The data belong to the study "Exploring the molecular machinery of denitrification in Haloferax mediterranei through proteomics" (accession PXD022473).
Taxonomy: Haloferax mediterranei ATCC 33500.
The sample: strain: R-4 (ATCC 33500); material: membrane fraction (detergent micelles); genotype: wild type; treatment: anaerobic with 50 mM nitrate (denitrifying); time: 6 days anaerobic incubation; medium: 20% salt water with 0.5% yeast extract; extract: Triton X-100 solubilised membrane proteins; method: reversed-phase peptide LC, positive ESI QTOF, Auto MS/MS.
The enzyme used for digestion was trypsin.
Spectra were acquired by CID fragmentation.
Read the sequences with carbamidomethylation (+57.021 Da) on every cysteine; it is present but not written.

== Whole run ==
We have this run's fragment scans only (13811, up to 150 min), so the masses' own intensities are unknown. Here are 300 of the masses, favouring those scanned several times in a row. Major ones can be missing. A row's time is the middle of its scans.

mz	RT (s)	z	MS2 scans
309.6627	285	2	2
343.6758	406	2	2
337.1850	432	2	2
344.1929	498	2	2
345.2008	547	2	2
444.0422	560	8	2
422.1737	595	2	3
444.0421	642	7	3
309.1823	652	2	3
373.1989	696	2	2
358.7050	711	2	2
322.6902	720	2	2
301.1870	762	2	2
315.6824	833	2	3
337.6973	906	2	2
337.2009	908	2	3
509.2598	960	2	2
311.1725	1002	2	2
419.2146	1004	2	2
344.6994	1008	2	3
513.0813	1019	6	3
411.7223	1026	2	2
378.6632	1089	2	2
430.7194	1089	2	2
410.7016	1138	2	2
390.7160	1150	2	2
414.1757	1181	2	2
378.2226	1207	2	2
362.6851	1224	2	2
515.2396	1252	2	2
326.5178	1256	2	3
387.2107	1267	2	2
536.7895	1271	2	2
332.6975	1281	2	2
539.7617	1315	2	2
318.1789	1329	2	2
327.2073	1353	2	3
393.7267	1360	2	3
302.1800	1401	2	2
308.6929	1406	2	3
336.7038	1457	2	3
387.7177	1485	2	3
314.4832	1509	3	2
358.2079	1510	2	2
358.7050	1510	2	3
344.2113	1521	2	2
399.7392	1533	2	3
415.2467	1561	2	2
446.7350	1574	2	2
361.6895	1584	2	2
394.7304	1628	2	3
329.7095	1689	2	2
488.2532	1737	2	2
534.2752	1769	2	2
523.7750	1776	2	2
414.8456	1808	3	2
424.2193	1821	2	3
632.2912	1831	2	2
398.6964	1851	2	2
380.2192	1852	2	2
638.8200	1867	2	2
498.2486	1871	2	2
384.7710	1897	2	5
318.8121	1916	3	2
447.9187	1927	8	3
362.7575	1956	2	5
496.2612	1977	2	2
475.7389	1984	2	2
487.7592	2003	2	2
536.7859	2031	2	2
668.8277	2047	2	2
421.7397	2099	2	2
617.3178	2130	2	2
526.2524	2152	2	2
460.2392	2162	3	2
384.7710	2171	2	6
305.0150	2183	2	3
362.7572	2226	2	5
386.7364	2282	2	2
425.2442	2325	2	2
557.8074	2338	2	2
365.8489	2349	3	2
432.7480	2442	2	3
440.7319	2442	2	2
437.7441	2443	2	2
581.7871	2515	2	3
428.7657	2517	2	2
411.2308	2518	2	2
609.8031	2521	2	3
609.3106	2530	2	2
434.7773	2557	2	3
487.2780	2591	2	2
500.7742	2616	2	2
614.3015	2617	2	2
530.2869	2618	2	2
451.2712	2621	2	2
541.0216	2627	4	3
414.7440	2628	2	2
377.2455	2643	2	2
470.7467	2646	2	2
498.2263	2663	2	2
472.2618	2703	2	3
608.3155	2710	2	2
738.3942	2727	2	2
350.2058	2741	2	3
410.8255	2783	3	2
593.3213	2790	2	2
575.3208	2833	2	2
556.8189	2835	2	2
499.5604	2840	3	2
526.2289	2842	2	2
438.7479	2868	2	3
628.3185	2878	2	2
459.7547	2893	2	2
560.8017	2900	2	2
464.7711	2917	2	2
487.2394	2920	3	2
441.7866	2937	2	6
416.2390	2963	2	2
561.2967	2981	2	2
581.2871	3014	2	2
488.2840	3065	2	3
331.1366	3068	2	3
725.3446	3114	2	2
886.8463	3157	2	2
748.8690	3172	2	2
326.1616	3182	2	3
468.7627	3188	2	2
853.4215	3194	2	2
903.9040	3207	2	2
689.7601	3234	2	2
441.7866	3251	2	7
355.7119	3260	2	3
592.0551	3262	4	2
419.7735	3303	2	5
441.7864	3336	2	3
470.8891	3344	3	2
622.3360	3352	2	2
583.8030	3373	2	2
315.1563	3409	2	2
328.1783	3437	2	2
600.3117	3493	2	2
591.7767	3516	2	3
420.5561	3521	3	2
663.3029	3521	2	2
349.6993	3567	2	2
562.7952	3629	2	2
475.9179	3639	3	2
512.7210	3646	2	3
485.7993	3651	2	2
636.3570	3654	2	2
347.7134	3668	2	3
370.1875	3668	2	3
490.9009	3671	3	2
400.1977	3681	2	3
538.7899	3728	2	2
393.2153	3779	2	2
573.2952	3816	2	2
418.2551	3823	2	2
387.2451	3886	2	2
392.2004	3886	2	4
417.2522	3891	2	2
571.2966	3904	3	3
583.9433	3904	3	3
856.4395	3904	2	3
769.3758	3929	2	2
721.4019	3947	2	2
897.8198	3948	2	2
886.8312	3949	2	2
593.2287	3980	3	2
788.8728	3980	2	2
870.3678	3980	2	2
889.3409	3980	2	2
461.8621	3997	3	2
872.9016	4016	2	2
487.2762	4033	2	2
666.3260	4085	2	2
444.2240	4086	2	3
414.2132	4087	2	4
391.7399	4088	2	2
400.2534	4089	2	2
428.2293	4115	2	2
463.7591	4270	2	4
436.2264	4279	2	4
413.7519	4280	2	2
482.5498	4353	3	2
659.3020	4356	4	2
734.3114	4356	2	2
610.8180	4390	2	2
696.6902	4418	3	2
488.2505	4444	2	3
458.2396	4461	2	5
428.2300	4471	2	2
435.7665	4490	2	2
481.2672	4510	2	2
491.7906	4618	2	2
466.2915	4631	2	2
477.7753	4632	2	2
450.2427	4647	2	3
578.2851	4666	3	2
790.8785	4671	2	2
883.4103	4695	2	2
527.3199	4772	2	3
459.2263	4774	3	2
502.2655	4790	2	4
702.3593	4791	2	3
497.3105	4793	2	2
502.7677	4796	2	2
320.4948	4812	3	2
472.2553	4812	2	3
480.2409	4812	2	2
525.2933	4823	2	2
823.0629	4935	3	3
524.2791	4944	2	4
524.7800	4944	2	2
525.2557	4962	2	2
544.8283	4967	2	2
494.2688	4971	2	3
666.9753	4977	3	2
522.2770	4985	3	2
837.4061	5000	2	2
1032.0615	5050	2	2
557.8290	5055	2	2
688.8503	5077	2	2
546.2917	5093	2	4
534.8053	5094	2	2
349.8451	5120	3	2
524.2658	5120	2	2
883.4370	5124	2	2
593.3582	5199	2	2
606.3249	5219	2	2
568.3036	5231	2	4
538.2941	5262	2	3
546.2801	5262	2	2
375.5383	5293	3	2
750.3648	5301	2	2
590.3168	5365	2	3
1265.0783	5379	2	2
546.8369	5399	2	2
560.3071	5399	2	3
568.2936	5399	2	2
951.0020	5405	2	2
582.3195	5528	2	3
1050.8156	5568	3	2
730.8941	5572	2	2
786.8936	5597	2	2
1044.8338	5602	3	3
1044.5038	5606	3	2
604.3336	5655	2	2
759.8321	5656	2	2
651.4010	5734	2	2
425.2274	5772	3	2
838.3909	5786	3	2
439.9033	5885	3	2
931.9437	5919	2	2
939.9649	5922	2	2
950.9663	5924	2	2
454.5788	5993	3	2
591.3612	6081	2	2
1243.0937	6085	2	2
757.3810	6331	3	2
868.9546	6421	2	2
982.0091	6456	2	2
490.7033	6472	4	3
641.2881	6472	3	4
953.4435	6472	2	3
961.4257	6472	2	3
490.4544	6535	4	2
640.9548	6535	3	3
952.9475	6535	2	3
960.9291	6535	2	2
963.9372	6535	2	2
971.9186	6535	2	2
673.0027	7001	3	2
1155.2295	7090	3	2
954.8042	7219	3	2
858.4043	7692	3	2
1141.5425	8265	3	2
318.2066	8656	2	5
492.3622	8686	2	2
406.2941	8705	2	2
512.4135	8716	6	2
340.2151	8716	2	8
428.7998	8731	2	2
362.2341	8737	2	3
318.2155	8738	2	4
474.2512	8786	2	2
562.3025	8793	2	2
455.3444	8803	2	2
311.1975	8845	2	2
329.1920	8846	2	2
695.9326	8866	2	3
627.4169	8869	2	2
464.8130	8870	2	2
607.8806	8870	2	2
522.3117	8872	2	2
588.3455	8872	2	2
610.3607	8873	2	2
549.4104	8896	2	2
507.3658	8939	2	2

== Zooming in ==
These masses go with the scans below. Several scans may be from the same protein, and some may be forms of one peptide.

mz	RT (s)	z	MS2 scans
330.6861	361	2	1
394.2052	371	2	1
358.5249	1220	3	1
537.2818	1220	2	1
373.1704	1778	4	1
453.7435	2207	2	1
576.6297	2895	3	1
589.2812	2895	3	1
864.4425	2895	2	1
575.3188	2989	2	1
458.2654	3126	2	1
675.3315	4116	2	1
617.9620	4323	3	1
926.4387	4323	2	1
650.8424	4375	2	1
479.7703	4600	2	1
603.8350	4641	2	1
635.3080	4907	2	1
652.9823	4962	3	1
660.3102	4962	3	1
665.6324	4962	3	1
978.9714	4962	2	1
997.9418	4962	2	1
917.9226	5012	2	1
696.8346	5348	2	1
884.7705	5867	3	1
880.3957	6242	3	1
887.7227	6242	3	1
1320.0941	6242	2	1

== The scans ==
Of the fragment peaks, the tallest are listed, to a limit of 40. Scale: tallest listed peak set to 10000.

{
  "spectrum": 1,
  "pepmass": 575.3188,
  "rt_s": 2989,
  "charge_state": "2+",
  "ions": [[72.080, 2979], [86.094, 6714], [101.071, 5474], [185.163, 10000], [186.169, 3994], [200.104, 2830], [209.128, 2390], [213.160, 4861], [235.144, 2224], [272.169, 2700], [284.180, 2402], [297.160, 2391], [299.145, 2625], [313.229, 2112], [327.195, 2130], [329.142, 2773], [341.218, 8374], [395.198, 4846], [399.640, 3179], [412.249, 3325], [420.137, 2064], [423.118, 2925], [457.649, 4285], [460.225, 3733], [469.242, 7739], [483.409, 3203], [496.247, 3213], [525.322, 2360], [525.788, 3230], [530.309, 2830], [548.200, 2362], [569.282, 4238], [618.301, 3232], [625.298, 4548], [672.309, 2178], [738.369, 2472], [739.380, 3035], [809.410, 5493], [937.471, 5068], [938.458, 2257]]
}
Peaks accounted for: 72.080 imm V, 86.094 imm L/I, 101.071 imm Q, 185.163 a2, 200.104 int QA, 213.160 b2, 313.229 a3, 341.218 b3, 395.198 y3, 412.249 b4, 469.242 y8^2, 496.247 y4, 525.788 y9^2, 625.298 y5, 738.369 y6, 809.410 y7, 937.471 y8
Proposed peptides:
#1 VLQALETYGR, 90%
Protein: Threonine--tRNA ligase (thrS, I3R5H0)

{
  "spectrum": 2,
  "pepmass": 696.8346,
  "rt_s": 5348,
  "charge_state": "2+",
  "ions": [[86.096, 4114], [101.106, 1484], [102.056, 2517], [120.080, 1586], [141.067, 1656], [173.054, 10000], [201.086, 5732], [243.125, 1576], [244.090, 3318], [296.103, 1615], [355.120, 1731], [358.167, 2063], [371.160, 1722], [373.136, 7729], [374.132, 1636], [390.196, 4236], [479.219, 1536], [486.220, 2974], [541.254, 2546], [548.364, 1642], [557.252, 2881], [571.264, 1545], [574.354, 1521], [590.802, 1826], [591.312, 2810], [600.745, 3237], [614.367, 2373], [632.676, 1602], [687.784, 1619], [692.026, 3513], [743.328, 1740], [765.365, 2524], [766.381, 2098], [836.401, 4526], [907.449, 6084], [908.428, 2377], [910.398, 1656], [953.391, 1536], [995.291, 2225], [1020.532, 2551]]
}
Peaks accounted for: 86.096 imm L/I, 101.106 imm K, 120.080 imm F, 173.054 b1, 201.086 int AE, 244.090 b2, 355.120 b3-H2O, 373.136 b3, 390.196 y4, 486.220 b4, 557.252 b5, 743.328 b7, 765.365 y7, 836.401 y8, 907.449 y9, 1020.532 y10
Proposed peptides:
#1 (+43.01)-EAELAADFLGEGK, 90%
Protein: HEAT repeat domain-containing protein (HFX_1018, I3R3C6)

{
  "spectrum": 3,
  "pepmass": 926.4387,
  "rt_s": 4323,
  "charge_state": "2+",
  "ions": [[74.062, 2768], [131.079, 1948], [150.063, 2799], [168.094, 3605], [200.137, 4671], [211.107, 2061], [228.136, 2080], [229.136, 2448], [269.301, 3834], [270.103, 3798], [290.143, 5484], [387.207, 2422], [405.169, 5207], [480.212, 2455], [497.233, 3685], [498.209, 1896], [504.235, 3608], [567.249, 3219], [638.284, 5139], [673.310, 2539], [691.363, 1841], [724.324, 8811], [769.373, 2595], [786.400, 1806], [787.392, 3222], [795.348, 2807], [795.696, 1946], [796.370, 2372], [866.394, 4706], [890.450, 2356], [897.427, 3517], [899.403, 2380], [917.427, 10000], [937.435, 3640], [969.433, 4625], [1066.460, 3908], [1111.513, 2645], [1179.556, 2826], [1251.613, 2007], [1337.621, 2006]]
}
Peaks accounted for: 200.137 a2, 211.107 b2-NH3, 228.136 b2, 290.143 y2, 405.169 y3, 497.233 b5-H2O, 498.209 b5-NH3, 504.235 y4, 673.310 b7, 724.324 y6, 769.373 b8-NH3, 786.400 b8, 795.348 y7, 866.394 y8, 897.427 b9-H2O, 917.427 parent-H2O^2, 937.435 y9, 969.433 b10-NH3, 1066.460 y10, 1111.513 b12-NH3, 1179.556 y11, 1337.621 y13
Proposed peptides:
#1 QVGTESALEAAAGYVDDR, 99%
Protein: HEAT repeat domain-containing protein (HFX_1018, I3R3C6)

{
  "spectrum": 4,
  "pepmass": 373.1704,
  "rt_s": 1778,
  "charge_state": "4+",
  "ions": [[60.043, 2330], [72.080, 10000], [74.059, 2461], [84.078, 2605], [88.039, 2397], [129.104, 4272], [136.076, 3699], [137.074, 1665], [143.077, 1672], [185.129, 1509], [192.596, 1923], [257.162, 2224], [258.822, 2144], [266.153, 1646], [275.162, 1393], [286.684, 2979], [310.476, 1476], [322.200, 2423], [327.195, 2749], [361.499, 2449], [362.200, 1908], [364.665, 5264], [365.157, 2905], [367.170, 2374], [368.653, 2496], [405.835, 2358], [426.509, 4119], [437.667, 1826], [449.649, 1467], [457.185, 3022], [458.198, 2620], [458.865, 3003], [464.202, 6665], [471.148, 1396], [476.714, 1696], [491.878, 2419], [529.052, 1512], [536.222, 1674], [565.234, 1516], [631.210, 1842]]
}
Peaks accounted for: none
Proposed peptides: no confident match

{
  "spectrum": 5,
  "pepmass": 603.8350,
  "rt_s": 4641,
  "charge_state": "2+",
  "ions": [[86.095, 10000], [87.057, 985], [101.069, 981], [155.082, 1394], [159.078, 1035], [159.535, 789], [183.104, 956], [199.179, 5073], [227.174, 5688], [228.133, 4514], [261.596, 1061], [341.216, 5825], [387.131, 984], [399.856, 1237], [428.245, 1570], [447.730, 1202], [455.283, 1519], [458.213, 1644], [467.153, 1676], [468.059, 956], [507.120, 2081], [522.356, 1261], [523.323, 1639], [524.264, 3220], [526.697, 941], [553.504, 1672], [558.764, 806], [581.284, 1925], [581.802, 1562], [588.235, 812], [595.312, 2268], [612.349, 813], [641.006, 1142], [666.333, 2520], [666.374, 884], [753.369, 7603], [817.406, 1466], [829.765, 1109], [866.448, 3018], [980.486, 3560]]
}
Peaks accounted for: 86.095 imm L/I, 199.179 a2, 227.174 b2, 228.133 int LN, 341.216 b3, 428.245 int LNIS, 523.323 b5-H2O, 524.264 y3, 595.312 parent-NH3^2, 666.333 y5, 666.374 b7-NH3, 753.369 y6, 866.448 y7, 980.486 y8
Proposed peptides:
#1 LLNISAAYWR, 99%
Protein: Threonine--tRNA ligase (thrS, I3R5H0)

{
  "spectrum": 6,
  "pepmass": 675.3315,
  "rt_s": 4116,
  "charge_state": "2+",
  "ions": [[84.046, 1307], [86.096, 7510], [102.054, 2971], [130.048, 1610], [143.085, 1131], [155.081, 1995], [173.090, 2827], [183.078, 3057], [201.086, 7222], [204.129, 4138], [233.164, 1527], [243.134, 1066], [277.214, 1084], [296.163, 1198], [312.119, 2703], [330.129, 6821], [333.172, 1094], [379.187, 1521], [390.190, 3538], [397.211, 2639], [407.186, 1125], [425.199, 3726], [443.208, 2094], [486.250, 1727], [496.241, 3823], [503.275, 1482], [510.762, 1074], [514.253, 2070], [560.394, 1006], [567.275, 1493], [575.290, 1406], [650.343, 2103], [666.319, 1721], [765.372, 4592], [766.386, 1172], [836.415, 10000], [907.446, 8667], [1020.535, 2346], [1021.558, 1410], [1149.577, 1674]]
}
Relative to scan 2, this peptide measures about 43.01 Da lighter. The peaks in common include that scan's y4, y7, y8, y9 and y10. Shifted by that mass: scan 2's b2 to 201.086, b3 to 330.129, b4 to 443.208, b5 to 514.253.
Peaks accounted for: 86.096 imm L/I, 102.054 a1, 173.090 a2, 183.078 b2-H2O, 201.086 b2, 204.129 y2, 243.134 int EL, 312.119 b3-H2O, 330.129 b3, 333.172 y3, 390.190 y4, 425.199 b4-H2O, 443.208 b4, 486.250 y5-NH3, 496.241 b5-H2O, 503.275 y5, 510.762 y10^2, 514.253 b5, 567.275 b6-H2O, 575.290 y11^2, 650.343 y6, 666.319 parent-H2O^2, 765.372 y7, 836.415 y8, 907.446 y9, 1020.535 y10, 1149.577 y11
Proposed peptides:
#1 EAELAADFLGEGK, 99%
Protein: HEAT repeat domain-containing protein (HFX_1018, I3R3C6)

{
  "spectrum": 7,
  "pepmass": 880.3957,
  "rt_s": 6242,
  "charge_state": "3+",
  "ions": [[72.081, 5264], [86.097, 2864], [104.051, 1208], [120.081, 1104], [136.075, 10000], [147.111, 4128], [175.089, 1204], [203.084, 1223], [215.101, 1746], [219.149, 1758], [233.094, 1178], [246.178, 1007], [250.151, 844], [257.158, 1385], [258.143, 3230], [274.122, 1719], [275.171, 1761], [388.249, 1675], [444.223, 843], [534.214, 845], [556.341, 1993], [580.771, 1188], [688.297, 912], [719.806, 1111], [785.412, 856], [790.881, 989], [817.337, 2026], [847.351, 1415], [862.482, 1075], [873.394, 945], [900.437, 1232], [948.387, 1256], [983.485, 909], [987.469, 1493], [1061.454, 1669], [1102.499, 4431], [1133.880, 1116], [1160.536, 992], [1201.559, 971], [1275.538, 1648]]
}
Peaks accounted for: 72.081 imm V, 86.097 imm L/I, 104.051 imm M, 136.075 imm Y, 147.111 y1, 175.089 a2, 203.084 b2, 215.101 int VD, 257.158 y2-H2O, 258.143 y2-NH3, 274.122 b3, 275.171 y2, 388.249 y3, 556.341 y5, 688.297 b7, 785.412 y7, 817.337 b8, 900.437 y8, 948.387 b9, 987.469 y9, 1061.454 b10, 1102.499 y10, 1160.536 b11, 1201.559 y11, 1275.538 b12
Proposed peptides:
#1 MAAEEGVEMLVDYVDSDNDPALQK, 99%
Protein: HEAT repeat domain-containing protein (HFX_1018, I3R3C6)

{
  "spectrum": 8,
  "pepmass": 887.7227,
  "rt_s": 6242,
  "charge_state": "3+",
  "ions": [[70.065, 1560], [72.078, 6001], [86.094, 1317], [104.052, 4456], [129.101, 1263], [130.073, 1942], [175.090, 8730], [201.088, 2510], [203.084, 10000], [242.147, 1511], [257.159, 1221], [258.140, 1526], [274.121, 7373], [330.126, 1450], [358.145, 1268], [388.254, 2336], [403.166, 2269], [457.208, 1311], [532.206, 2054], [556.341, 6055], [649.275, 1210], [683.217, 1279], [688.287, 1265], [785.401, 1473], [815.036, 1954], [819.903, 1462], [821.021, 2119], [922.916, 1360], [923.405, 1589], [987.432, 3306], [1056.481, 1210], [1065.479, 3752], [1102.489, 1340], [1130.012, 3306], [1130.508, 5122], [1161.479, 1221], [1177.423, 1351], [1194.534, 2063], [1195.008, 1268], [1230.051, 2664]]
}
Peaks accounted for: 70.065 imm P, 72.078 imm V, 86.094 imm L/I, 104.052 imm M, 129.101 y1-H2O, 175.090 a2, 203.084 b2, 242.147 int LQ, 257.159 y2-H2O, 258.140 y2-NH3, 274.121 b3, 330.126 int AEE, 388.254 y3, 403.166 b4, 532.206 b5, 556.341 y5, 688.287 b7, 785.401 y7, 922.916 y16^2, 987.432 y17^2, 1056.481 y19-H2O^2, 1065.479 y19^2, 1102.489 y10, 1130.012 y20^2, 1130.508 y20^2 13C, 1194.534 y21^2, 1230.051 y22^2
Proposed peptides:
#1 MAAEEGVEMLVDYVDSDNDPALQK with a sodium ion in place of a proton (+21.982 Da); the site is not settled, 40%
Protein: HEAT repeat domain-containing protein (HFX_1018, I3R3C6), if the peptide is right

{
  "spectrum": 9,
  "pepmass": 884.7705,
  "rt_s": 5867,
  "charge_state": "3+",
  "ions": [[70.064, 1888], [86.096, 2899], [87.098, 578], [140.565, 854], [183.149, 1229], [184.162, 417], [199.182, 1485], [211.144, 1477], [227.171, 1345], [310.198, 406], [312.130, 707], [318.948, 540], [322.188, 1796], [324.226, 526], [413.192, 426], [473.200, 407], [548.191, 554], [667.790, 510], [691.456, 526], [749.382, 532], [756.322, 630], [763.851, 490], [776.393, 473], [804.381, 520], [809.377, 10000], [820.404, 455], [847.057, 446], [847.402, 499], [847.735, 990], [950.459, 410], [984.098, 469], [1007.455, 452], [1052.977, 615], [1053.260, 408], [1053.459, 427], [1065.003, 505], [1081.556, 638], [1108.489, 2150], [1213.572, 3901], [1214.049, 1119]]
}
Peaks accounted for: 70.064 imm P, 86.096 imm L/I, 87.098 imm L/I 13C, 199.182 a2, 322.188 y2, 324.226 b3, 809.377 y21^3, 1007.455 y17^2, 1065.003 y18^2, 1108.489 y19^2, 1213.572 y21^2
Proposed peptides:
#1 ILPISDDQIDYAESIKEDLGDFR, 90%
Protein: Threonine--tRNA ligase (thrS, I3R5H0)

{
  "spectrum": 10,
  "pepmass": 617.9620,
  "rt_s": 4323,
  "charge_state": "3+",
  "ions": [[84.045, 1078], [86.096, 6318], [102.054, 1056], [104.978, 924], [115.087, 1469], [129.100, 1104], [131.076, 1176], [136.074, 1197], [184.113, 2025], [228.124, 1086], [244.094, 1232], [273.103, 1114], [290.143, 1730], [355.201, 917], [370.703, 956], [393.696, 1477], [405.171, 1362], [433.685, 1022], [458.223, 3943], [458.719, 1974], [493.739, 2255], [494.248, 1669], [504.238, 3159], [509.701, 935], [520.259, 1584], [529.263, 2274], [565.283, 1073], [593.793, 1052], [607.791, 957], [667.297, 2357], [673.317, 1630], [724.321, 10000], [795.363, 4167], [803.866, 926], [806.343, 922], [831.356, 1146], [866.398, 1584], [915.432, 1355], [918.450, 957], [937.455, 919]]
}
Same neutral mass as scan 3, in a different charge state and at about the same time. The peaks in common include scan 3's b7, y2, y3, y4, y6, y7, y8 and y9.
Peaks accounted for: 84.045 imm E-H2O, 86.096 imm L/I, 102.054 imm E, 136.074 imm Y, 290.143 y2, 405.171 y3, 504.238 y4, 667.297 y5, 673.317 b7, 724.321 y6, 795.363 y7, 803.866 y16-H2O^2, 866.398 y8, 915.432 b9, 937.455 y9
Proposed peptides:
#1 QVGTESALEAAAGYVDDR, 99%
Protein: HEAT repeat domain-containing protein (HFX_1018, I3R3C6)

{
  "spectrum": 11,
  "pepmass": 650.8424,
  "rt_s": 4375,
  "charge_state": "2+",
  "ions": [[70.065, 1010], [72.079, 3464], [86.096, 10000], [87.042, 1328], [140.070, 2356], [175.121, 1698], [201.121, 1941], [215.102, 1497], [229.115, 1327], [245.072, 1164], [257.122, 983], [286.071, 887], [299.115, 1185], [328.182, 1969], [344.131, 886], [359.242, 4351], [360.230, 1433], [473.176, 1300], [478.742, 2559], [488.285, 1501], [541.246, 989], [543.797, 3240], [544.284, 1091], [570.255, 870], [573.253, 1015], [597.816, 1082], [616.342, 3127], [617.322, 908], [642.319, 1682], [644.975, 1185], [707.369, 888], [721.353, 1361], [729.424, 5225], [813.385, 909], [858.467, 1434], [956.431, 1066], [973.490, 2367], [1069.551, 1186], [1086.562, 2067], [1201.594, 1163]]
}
Peaks accounted for: 72.079 imm V, 86.096 imm L/I, 175.121 y1, 215.102 b2, 328.182 b3, 359.242 y3, 478.742 y8-NH3^2, 488.285 y4, 543.797 y9^2, 616.342 y5, 642.319 parent-NH3^2, 729.424 y6, 813.385 b7, 858.467 y7, 973.490 y8, 1069.551 y9-NH3, 1086.562 y9, 1201.594 y10
Proposed peptides:
#1 VDIDELQELAR, 90%
Protein: Thioredoxin (trxA, I3R4G9)

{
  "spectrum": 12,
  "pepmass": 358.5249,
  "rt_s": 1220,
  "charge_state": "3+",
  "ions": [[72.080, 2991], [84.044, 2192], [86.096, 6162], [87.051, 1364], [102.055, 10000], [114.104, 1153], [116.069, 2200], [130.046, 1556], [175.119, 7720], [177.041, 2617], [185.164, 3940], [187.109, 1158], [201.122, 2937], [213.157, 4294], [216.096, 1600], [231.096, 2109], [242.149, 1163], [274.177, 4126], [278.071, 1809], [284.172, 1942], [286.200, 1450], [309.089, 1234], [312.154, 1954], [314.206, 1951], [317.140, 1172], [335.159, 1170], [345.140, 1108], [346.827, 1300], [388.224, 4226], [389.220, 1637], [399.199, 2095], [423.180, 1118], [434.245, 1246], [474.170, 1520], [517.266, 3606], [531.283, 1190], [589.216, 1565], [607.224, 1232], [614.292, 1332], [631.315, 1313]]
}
Peaks accounted for: 72.080 imm V, 84.044 imm E-H2O, 86.096 imm L/I, 102.055 imm E, 175.119 y1, 185.164 a2, 213.157 b2, 314.206 b3, 345.140 int TEN, 388.224 y3, 517.266 y4, 614.292 y5-NH3, 631.315 y5
Proposed peptides:
#1 LVTENENVR, 99%
Protein: HEAT repeat domain-containing protein (HFX_1018, I3R3C6)

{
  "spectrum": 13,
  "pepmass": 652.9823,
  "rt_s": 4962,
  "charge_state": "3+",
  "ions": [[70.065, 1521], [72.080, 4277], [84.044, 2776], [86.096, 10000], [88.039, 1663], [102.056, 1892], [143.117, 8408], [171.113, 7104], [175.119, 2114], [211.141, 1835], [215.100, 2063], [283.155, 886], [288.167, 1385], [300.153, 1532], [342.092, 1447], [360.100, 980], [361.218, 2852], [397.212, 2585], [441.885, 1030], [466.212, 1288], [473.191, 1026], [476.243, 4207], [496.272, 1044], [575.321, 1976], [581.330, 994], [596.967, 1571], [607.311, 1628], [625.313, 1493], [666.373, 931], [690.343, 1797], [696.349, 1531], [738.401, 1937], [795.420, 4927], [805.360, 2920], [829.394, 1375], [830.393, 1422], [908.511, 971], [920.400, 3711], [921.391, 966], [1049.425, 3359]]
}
Peaks accounted for: 70.065 imm P, 72.080 imm V, 84.044 imm E-H2O, 86.096 imm L/I, 88.039 imm D, 143.117 a2, 171.113 b2, 175.119 y1, 288.167 y5^2, 300.153 b3, 361.218 y3, 397.212 b4, 476.243 y4, 496.272 int PLADV, 575.321 y5, 581.330 b6, 690.343 y6, 696.349 b7, 795.420 b8, 805.360 y7, 829.394 y15^2, 908.511 b9, 920.400 y8, 1049.425 y9
Proposed peptides:
#1 AVEPLADVLEDDDVDSVR, 99%
Protein: HEAT repeat domain-containing protein (HFX_1018, I3R3C6)

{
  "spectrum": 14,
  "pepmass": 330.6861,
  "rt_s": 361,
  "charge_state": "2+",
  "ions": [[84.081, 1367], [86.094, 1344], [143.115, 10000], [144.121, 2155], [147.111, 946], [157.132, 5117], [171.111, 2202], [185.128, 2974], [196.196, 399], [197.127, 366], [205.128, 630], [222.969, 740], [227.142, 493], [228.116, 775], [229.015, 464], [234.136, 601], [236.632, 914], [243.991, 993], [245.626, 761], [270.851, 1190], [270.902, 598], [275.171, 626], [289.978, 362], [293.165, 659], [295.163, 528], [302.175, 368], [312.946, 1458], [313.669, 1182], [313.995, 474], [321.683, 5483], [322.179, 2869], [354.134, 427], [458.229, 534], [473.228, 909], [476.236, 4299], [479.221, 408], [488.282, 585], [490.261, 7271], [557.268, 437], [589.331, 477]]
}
Peaks accounted for: 84.081 imm K-NH3, 86.094 imm L/I, 143.115 a2, 144.121 a2 13C, 147.111 y1, 171.111 b2, 236.632 y5-H2O^2, 275.171 y3, 293.165 y6-H2O^2, 302.175 y6^2, 321.683 parent-H2O^2, 322.179 parent-NH3^2, 473.228 y5-NH3, 490.261 y5
Proposed peptides:
#1 GLTNAGK, 75%
Protein: Large ribosomal subunit protein eL15 (rpl15A, I3R1Z8), if the peptide is right

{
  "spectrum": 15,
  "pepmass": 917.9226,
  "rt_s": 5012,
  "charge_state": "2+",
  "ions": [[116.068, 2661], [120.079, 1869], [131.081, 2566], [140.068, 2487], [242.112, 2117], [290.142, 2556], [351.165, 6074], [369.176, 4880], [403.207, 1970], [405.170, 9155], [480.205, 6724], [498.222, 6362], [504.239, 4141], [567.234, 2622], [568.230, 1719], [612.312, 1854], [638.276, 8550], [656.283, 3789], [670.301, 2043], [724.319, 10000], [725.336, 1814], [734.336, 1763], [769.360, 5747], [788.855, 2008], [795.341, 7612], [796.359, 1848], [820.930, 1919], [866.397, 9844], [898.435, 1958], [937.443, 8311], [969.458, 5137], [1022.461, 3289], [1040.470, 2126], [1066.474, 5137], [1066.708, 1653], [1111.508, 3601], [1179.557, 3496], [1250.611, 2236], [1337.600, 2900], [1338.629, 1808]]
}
Against scan 3, this peptide measures about 17.03 Da lighter. Recurring here: scan 3's y3, y4, y6, y8, y9, y10, y11 and y13. Moved by the same mass: scan 3's b7 to 656.283, b8 to 769.360.
Peaks accounted for: 290.142 y2, 351.165 b4-H2O, 369.176 b4, 405.170 y3, 480.205 b5-H2O, 498.222 b5, 504.239 y4, 567.234 b6-H2O, 568.230 b6-NH3, 638.276 b7-H2O, 656.283 b7, 724.319 y6, 725.336 y14-NH3^2, 769.360 b8, 866.397 y8, 937.443 y9, 969.458 b10, 1022.461 b11-H2O, 1040.470 b11, 1066.474 y10, 1111.508 b12, 1179.557 y11, 1250.611 y12, 1337.600 y13
Proposed peptides:
#1 (-17.03)-QVGTESALEAAAGYVDDR, 99%
Protein: HEAT repeat domain-containing protein (HFX_1018, I3R3C6)

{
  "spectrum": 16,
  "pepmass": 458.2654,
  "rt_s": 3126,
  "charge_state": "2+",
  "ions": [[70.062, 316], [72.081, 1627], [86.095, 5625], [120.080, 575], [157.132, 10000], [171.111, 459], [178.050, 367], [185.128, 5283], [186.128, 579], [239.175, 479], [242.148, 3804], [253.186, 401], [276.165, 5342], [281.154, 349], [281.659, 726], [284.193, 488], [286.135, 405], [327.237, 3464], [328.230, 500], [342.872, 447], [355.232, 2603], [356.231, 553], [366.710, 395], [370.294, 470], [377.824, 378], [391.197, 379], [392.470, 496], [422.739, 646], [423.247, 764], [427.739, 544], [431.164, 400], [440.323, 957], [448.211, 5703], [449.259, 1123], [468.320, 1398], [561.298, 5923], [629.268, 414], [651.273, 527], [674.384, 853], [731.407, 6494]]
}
Peaks accounted for: 86.095 imm L/I, 157.132 a2, 171.111 int LG, 185.128 b2, 242.148 b3, 276.165 y2, 281.154 y5^2, 327.237 a4, 355.232 b4, 391.197 y3, 440.323 a5, 448.211 y4, 449.259 parent-H2O^2, 468.320 b5, 561.298 y5, 674.384 y6, 731.407 y7
Proposed peptides:
#1 ALGLLGDTR, 99%
Protein: HEAT repeat domain-containing protein (HFX_1018, I3R3C6)

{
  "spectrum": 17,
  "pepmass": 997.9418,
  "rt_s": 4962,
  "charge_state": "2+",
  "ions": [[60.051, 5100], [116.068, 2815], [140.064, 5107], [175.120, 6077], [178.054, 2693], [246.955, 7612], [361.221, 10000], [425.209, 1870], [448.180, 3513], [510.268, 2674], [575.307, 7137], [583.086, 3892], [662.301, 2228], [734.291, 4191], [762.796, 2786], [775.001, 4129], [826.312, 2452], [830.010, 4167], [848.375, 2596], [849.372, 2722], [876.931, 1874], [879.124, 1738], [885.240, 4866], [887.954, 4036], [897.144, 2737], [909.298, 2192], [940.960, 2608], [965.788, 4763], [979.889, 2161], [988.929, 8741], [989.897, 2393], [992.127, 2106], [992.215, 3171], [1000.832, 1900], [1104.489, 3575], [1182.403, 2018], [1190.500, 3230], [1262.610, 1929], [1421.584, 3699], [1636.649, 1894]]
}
Peaks accounted for: 175.120 y1, 361.221 y3, 848.375 y15^2
Proposed peptides:
#1 AVEPLADVLEDDDVDSVR + a calcium ion in place of two protons (+37.947 Da) (site open), 40%
Protein: HEAT repeat domain-containing protein (HFX_1018, I3R3C6), if the peptide is right

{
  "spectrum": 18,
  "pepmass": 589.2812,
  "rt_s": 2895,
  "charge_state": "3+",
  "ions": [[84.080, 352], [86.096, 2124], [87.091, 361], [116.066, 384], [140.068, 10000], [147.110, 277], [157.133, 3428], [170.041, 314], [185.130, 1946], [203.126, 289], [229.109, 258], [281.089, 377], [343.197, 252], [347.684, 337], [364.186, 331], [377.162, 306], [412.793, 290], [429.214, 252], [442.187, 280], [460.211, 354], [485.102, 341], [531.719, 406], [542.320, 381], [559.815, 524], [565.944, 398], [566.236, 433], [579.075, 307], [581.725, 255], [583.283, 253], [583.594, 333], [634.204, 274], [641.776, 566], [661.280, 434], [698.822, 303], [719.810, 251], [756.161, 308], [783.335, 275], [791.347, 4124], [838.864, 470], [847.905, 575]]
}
Peaks accounted for: 84.080 imm K-NH3, 86.096 imm L/I, 147.110 y1, 157.133 a2, 542.320 y5, 583.594 parent-NH3^3, 641.776 y12^2, 791.347 y15^2
Proposed peptides:
#1 ALGEIGSEEATQPIANK + a potassium ion in place of a proton (+37.956 Da) (site open), 40%
Protein: HEAT repeat domain-containing protein (HFX_1018, I3R3C6), if the peptide is right

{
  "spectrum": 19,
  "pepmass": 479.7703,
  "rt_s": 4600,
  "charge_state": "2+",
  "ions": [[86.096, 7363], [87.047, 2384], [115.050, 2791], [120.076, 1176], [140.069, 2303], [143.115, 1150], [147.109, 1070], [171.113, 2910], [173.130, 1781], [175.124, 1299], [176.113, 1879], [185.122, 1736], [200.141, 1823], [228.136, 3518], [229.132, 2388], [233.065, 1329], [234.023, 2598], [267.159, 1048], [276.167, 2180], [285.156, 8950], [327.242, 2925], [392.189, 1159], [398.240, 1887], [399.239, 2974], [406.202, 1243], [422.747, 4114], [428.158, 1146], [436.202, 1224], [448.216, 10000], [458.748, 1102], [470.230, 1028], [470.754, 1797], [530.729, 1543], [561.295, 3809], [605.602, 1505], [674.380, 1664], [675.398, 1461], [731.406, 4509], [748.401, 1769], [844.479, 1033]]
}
Relative to scan 16, this peptide measures about 43.01 Da heavier. Recurring here: scan 16's y2, y4, y5, y6 and y7. Shifted by that mass: that scan's b2 to 228.136, b3 to 285.156, b4 to 398.240.
Peaks accounted for: 86.096 imm L/I, 115.050 b1, 171.113 int LG, 200.141 a2, 228.136 b2, 276.167 y2, 285.156 b3, 398.240 b4, 422.747 y8^2, 448.216 y4, 561.295 y5, 674.380 y6, 731.406 y7, 844.479 y8
Proposed peptides:
#1 (+43.01)-ALGLLGDTR, 90%
Protein: HEAT repeat domain-containing protein (HFX_1018, I3R3C6)

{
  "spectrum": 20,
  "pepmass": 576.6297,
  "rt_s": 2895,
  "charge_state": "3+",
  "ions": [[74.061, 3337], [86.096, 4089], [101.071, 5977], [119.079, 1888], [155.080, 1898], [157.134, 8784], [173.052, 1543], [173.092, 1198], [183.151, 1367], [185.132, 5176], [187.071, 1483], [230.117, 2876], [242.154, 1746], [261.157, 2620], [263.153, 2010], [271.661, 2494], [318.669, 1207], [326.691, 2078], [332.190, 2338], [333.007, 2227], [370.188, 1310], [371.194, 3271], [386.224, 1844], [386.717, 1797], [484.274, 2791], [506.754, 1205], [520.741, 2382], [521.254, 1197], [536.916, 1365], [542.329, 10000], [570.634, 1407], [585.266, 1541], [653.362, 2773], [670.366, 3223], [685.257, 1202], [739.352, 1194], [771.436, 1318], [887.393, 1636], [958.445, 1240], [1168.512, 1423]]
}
Peaks accounted for: 74.061 y1^2, 86.096 imm L/I, 101.071 imm Q, 155.080 int AT-H2O, 157.134 a2, 173.092 int AT, 185.132 b2, 187.071 int GE, 230.117 int TQ, 242.154 b3, 261.157 y2, 263.153 y5-NH3^2, 332.190 y3, 371.194 b4, 386.224 y7^2, 484.274 b5, 542.329 y5, 570.634 parent-H2O^3, 653.362 y6-NH3, 739.352 b8-H2O, 771.436 y7
Proposed peptides:
#1 ALGEIGSEEATQPIANK, 99%
Protein: HEAT repeat domain-containing protein (HFX_1018, I3R3C6)

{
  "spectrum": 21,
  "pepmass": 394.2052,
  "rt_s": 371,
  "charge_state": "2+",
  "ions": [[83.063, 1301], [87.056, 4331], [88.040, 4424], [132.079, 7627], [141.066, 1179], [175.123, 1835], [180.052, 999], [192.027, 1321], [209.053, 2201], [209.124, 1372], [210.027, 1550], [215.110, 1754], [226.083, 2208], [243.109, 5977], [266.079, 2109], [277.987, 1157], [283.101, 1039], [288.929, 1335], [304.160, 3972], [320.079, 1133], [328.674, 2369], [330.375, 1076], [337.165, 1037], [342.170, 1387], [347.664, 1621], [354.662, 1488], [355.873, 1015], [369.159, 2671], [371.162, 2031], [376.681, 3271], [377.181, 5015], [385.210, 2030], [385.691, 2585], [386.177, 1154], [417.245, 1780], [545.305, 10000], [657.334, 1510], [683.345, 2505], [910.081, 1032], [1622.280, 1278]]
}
Peaks accounted for: 87.056 a1, 215.110 a2, 226.083 b2-NH3, 243.109 b2, 283.101 b3-NH3, 304.160 y2, 328.674 y6-NH3^2, 371.162 b4, 385.691 parent-NH3^2, 417.245 y3, 545.305 y5
Proposed peptides:
#1 NQGAIER, 90%
Protein: Large ribosomal subunit protein eL15 (rpl15A, I3R1Z8)

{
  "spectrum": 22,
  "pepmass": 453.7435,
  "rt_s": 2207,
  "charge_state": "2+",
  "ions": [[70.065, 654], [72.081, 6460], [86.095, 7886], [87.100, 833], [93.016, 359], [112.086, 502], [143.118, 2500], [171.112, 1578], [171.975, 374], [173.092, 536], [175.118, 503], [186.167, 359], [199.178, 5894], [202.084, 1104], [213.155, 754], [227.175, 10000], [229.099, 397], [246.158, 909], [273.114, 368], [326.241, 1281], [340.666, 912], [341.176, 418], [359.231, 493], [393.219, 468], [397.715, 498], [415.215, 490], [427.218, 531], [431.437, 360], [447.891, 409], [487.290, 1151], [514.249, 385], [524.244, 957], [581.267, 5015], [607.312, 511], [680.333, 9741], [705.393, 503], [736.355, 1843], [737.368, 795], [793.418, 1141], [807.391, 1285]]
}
Peaks accounted for: 86.095 imm L/I, 112.086 imm R-NH3, 175.118 y1, 202.084 b2, 246.158 y2, 273.114 b3, 359.231 y3, 487.290 y4, 705.393 y6
Proposed peptides:
#1 SNAFQIAR, 55%
Protein: 2-oxo acid dehydrogenase (oxdhA2, I3R6U4), if the peptide is right
Likely also present: VAEDVFAR, 2+, precursor 453.74. Ions: 171.112 b2, 393.219 y3, 514.249 b5, 607.312 y5, 736.355 y6, 807.391 y7

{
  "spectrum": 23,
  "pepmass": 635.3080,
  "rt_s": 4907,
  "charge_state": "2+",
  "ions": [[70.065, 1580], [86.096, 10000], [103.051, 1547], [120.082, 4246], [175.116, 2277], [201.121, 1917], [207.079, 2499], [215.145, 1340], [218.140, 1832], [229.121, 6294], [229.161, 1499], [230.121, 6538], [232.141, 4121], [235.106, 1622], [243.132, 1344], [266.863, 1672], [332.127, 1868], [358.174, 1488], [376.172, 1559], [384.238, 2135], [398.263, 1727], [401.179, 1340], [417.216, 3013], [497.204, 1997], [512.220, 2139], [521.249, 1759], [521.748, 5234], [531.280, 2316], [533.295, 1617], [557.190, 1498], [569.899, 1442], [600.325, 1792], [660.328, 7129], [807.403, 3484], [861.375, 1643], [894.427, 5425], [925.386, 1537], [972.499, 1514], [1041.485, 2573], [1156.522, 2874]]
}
Peaks accounted for: 86.096 imm L/I, 120.082 imm F, 175.116 y1, 201.121 a2, 229.121 b2, 232.141 y2, 235.106 int FS, 358.174 b3-H2O, 497.204 int DFSF, 521.249 y9^2, 531.280 y5, 660.328 y6, 807.403 y7, 894.427 y8, 925.386 b8, 1041.485 y9, 1156.522 y10
Proposed peptides:
#1 IDFSFEDALGR, 99%
Protein: Threonine--tRNA ligase (thrS, I3R5H0)

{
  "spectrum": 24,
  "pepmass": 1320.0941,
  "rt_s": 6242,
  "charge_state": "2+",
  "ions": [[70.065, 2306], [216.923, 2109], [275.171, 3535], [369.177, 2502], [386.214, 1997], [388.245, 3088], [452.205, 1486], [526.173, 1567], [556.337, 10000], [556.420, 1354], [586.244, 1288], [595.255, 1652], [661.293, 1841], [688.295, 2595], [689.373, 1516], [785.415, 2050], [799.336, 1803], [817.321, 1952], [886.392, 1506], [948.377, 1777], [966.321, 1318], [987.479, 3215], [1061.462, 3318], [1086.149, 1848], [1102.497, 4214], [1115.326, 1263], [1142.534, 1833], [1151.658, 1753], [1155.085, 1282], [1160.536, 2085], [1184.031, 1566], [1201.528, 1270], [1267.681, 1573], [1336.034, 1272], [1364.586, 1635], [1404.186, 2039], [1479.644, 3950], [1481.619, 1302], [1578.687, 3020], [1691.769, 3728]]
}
Same neutral mass as scan 7, at another charge and at about the same time. Recurring here: scan 7's b7, b9, b10, b11, y2, y7, y9 and y10.
Peaks accounted for: 70.065 imm P, 275.171 y2, 688.295 b7, 785.415 y7, 948.377 b9, 987.479 y9, 1061.462 b10, 1102.497 y10, 1160.536 b11, 1479.644 y13
Proposed peptides:
#1 MAAEEGVEMLVDYVDSDNDPALQK, 90%
Protein: HEAT repeat domain-containing protein (HFX_1018, I3R3C6)

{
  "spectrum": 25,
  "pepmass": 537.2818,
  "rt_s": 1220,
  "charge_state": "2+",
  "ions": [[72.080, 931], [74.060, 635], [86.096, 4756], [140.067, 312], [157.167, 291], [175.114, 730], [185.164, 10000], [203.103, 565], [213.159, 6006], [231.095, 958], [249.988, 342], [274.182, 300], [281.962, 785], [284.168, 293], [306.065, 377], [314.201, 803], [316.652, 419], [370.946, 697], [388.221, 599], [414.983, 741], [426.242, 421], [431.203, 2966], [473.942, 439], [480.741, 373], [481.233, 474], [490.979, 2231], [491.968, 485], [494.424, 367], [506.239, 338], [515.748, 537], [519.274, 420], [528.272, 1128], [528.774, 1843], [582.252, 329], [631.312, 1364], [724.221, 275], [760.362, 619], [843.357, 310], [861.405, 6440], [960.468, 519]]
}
The same neutral mass as scan 12, in a different charge state and at about the same time. Shared peaks include that scan's b2, b3, y3 and y5.
Peaks accounted for: 72.080 imm V, 74.060 imm T, 86.096 imm L/I, 185.164 a2, 203.103 int TE-CO, 213.159 b2, 231.095 int TE, 274.182 y2, 314.201 b3, 388.221 y3, 431.203 y7^2, 480.741 y8^2, 528.272 parent-H2O^2, 528.774 parent-NH3^2, 631.312 y5, 760.362 y6, 861.405 y7, 960.468 y8
Proposed peptides:
#1 LVTENENVR, 99%
Protein: HEAT repeat domain-containing protein (HFX_1018, I3R3C6)

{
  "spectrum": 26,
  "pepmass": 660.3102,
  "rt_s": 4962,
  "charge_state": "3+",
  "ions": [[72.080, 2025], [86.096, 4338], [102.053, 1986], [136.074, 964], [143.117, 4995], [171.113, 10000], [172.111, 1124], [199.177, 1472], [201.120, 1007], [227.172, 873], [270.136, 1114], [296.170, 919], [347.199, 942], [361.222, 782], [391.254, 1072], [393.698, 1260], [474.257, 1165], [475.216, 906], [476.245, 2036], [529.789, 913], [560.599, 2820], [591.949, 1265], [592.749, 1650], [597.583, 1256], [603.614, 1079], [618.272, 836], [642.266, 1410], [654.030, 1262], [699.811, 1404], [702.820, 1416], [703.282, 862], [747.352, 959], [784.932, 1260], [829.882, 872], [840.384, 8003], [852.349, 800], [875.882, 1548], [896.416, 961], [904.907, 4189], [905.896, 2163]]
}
Peaks accounted for: 72.080 imm V, 86.096 imm L/I, 143.117 a2, 171.113 b2, 172.111 y3-H2O^2, 361.222 y3, 476.245 y4, 592.749 y10^2, 699.811 y12^2, 840.384 y15^2, 896.416 y16-NH3^2, 904.907 y16^2
Proposed peptides:
#1 AVEPLADVLEDDDVDSVR with a sodium ion in place of a proton (+21.982 Da) (unlocalised), 25%
Protein: HEAT repeat domain-containing protein (HFX_1018, I3R3C6), if the peptide is right

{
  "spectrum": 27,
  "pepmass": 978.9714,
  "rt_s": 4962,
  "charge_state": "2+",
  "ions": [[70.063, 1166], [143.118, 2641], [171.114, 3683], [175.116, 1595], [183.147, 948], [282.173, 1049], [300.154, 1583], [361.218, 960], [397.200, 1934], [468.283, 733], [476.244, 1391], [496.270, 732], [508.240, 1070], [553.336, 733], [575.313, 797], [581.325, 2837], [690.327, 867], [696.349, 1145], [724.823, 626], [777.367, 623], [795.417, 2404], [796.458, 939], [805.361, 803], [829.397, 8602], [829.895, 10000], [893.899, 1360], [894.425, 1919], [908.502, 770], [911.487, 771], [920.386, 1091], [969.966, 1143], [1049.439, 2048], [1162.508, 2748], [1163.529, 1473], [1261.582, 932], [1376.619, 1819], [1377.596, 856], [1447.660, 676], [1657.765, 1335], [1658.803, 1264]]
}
The same neutral mass as scan 13, at another charge and at about the same time. Shared peaks include scan 13's y3, y4, y5, y6, y7, y8, y9 and y15^2.
Peaks accounted for: 70.063 imm P, 143.118 a2, 171.114 b2, 175.116 y1, 300.154 b3, 361.218 y3, 397.200 b4, 476.244 y4, 496.270 int PLADV, 575.313 y5, 581.325 b6, 690.327 y6, 696.349 b7, 795.417 b8, 805.361 y7, 829.397 y15^2, 829.895 y15^2 13C, 893.899 y16^2, 908.502 b9, 920.386 y8, 969.966 parent-H2O^2, 1049.439 y9, 1162.508 y10, 1261.582 y11, 1376.619 y12, 1447.660 y13, 1657.765 y15
Proposed peptides:
#1 AVEPLADVLEDDDVDSVR, 99%
Protein: HEAT repeat domain-containing protein (HFX_1018, I3R3C6)

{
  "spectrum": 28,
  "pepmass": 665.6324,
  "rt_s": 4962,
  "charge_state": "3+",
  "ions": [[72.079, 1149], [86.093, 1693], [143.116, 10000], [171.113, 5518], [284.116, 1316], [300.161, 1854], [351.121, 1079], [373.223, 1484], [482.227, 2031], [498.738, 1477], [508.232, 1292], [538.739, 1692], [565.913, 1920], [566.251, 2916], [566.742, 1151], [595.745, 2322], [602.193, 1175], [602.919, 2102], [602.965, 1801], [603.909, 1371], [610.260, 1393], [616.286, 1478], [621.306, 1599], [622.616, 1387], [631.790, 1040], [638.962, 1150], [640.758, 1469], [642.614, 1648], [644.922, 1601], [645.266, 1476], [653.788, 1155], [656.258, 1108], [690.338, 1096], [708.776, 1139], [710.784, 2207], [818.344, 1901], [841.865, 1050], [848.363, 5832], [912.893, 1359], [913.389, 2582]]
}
Peaks accounted for: 72.079 imm V, 143.116 a2, 171.113 b2, 690.338 y6, 848.363 y15^2, 912.893 y16^2, 913.389 y16^2 13C
Proposed peptides:
#1 AVEPLADVLEDDDVDSVR + a calcium ion in place of two protons (+37.947 Da) (site open), 30%
Protein: HEAT repeat domain-containing protein (HFX_1018, I3R3C6), if the peptide is right

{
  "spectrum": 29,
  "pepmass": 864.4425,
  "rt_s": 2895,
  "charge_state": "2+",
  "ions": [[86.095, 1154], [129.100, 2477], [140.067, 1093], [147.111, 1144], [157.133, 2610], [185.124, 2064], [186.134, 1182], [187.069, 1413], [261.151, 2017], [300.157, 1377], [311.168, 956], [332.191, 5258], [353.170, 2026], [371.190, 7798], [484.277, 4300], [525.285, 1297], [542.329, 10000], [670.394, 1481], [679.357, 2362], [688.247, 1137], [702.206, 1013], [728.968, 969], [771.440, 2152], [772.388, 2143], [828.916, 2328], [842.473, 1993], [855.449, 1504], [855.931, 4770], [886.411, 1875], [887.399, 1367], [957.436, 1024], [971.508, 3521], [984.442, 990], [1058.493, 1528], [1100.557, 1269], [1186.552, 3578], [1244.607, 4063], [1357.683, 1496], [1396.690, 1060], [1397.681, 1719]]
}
Same neutral mass as scan 20, in a different charge state and at about the same time. Shared peaks include that scan's b4, b5, y2, y3, y5 and y7.
Peaks accounted for: 86.095 imm L/I, 129.100 y1-H2O, 147.111 y1, 157.133 a2, 187.069 int GE, 261.151 y2, 332.191 y3, 371.190 b4, 484.277 b5, 542.329 y5, 670.394 y6, 679.357 y13^2, 771.440 y7, 772.388 y15^2, 828.916 y16^2, 842.473 y8, 855.449 parent-H2O^2, 855.931 parent-NH3^2, 886.411 b9, 957.436 b10, 971.508 y9, 1058.493 b11, 1100.557 y10, 1186.552 b12, 1244.607 y12, 1357.683 y13, 1396.690 b14
Proposed peptides:
#1 ALGEIGSEEATQPIANK, 99%
Protein: HEAT repeat domain-containing protein (HFX_1018, I3R3C6)

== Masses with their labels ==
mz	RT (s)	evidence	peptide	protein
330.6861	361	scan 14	GLTNAGK (uncertain)	rpl15A, if the peptide is right
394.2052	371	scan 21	NQGAIER	rpl15A
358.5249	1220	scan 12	LVTENENVR	HEAT repeat domain-containing protein (I3R3C6)
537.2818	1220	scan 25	LVTENENVR	HEAT repeat domain-containing protein (I3R3C6)
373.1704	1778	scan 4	unknown	-
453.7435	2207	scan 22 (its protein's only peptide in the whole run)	SNAFQIAR (uncertain)	oxdhA2, if the peptide is right (rests on one peptide)
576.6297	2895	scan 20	ALGEIGSEEATQPIANK	HEAT repeat domain-containing protein (I3R3C6)
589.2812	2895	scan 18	ALGEIGSEEATQPIANK with a potassium ion in place of a proton (+37.956 Da); the site is not settled (only a guess)	HEAT repeat domain-containing protein (I3R3C6), if the peptide is right
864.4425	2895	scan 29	ALGEIGSEEATQPIANK	HEAT repeat domain-containing protein (I3R3C6)
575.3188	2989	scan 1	VLQALETYGR	thrS
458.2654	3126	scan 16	ALGLLGDTR	HEAT repeat domain-containing protein (I3R3C6)
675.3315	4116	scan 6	EAELAADFLGEGK	HEAT repeat domain-containing protein (I3R3C6)
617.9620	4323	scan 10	QVGTESALEAAAGYVDDR	HEAT repeat domain-containing protein (I3R3C6)
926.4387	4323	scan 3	QVGTESALEAAAGYVDDR	HEAT repeat domain-containing protein (I3R3C6)
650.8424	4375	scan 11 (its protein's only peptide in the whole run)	VDIDELQELAR	trxA (rests on one peptide)
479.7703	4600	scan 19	(+43.01)-ALGLLGDTR	HEAT repeat domain-containing protein (I3R3C6)
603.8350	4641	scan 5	LLNISAAYWR	thrS
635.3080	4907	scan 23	IDFSFEDALGR	thrS
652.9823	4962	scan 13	AVEPLADVLEDDDVDSVR	HEAT repeat domain-containing protein (I3R3C6)
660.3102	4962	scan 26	AVEPLADVLEDDDVDSVR plus a sodium ion in place of a proton (+21.982 Da), site not determined (only a guess)	HEAT repeat domain-containing protein (I3R3C6), if the peptide is right
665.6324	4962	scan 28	AVEPLADVLEDDDVDSVR plus a calcium ion in place of two protons (+37.947 Da), site not determined (only a guess)	HEAT repeat domain-containing protein (I3R3C6), if the peptide is right
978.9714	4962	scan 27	AVEPLADVLEDDDVDSVR	HEAT repeat domain-containing protein (I3R3C6)
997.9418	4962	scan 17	AVEPLADVLEDDDVDSVR, carrying a calcium ion in place of two protons (+37.947 Da) at an undetermined site (only a guess)	HEAT repeat domain-containing protein (I3R3C6), if the peptide is right
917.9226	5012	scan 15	(-17.03)-QVGTESALEAAAGYVDDR	HEAT repeat domain-containing protein (I3R3C6)
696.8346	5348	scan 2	(+43.01)-EAELAADFLGEGK	HEAT repeat domain-containing protein (I3R3C6)
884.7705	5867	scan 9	ILPISDDQIDYAESIKEDLGDFR	thrS
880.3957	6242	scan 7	MAAEEGVEMLVDYVDSDNDPALQK	HEAT repeat domain-containing protein (I3R3C6)
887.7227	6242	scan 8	MAAEEGVEMLVDYVDSDNDPALQK with a sodium ion in place of a proton (+21.982 Da); the site is not settled (only a guess)	HEAT repeat domain-containing protein (I3R3C6), if the peptide is right
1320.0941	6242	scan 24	MAAEEGVEMLVDYVDSDNDPALQK	HEAT repeat domain-containing protein (I3R3C6)

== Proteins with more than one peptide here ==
- Scans 1, 5, 9 and 23: 4 peptides of Threonine--tRNA ligase (thrS, I3R5H0). These scans cover residues 197-206, 273-282, 465-475 and 543-565 of its 642 residues.
- Scans 2, 3, 6, 7, 10, 12, 13, 15, 16, 19, 20, 24, 25, 27 and 29: 7 peptides of HEAT repeat domain-containing protein (HFX_1018, I3R3C6). These scans cover residues 283-306, 311-336, 342-368, 377-394 and 401-413 of its 420 residues. Scans 8, 17, 18, 26 and 28 may belong here too.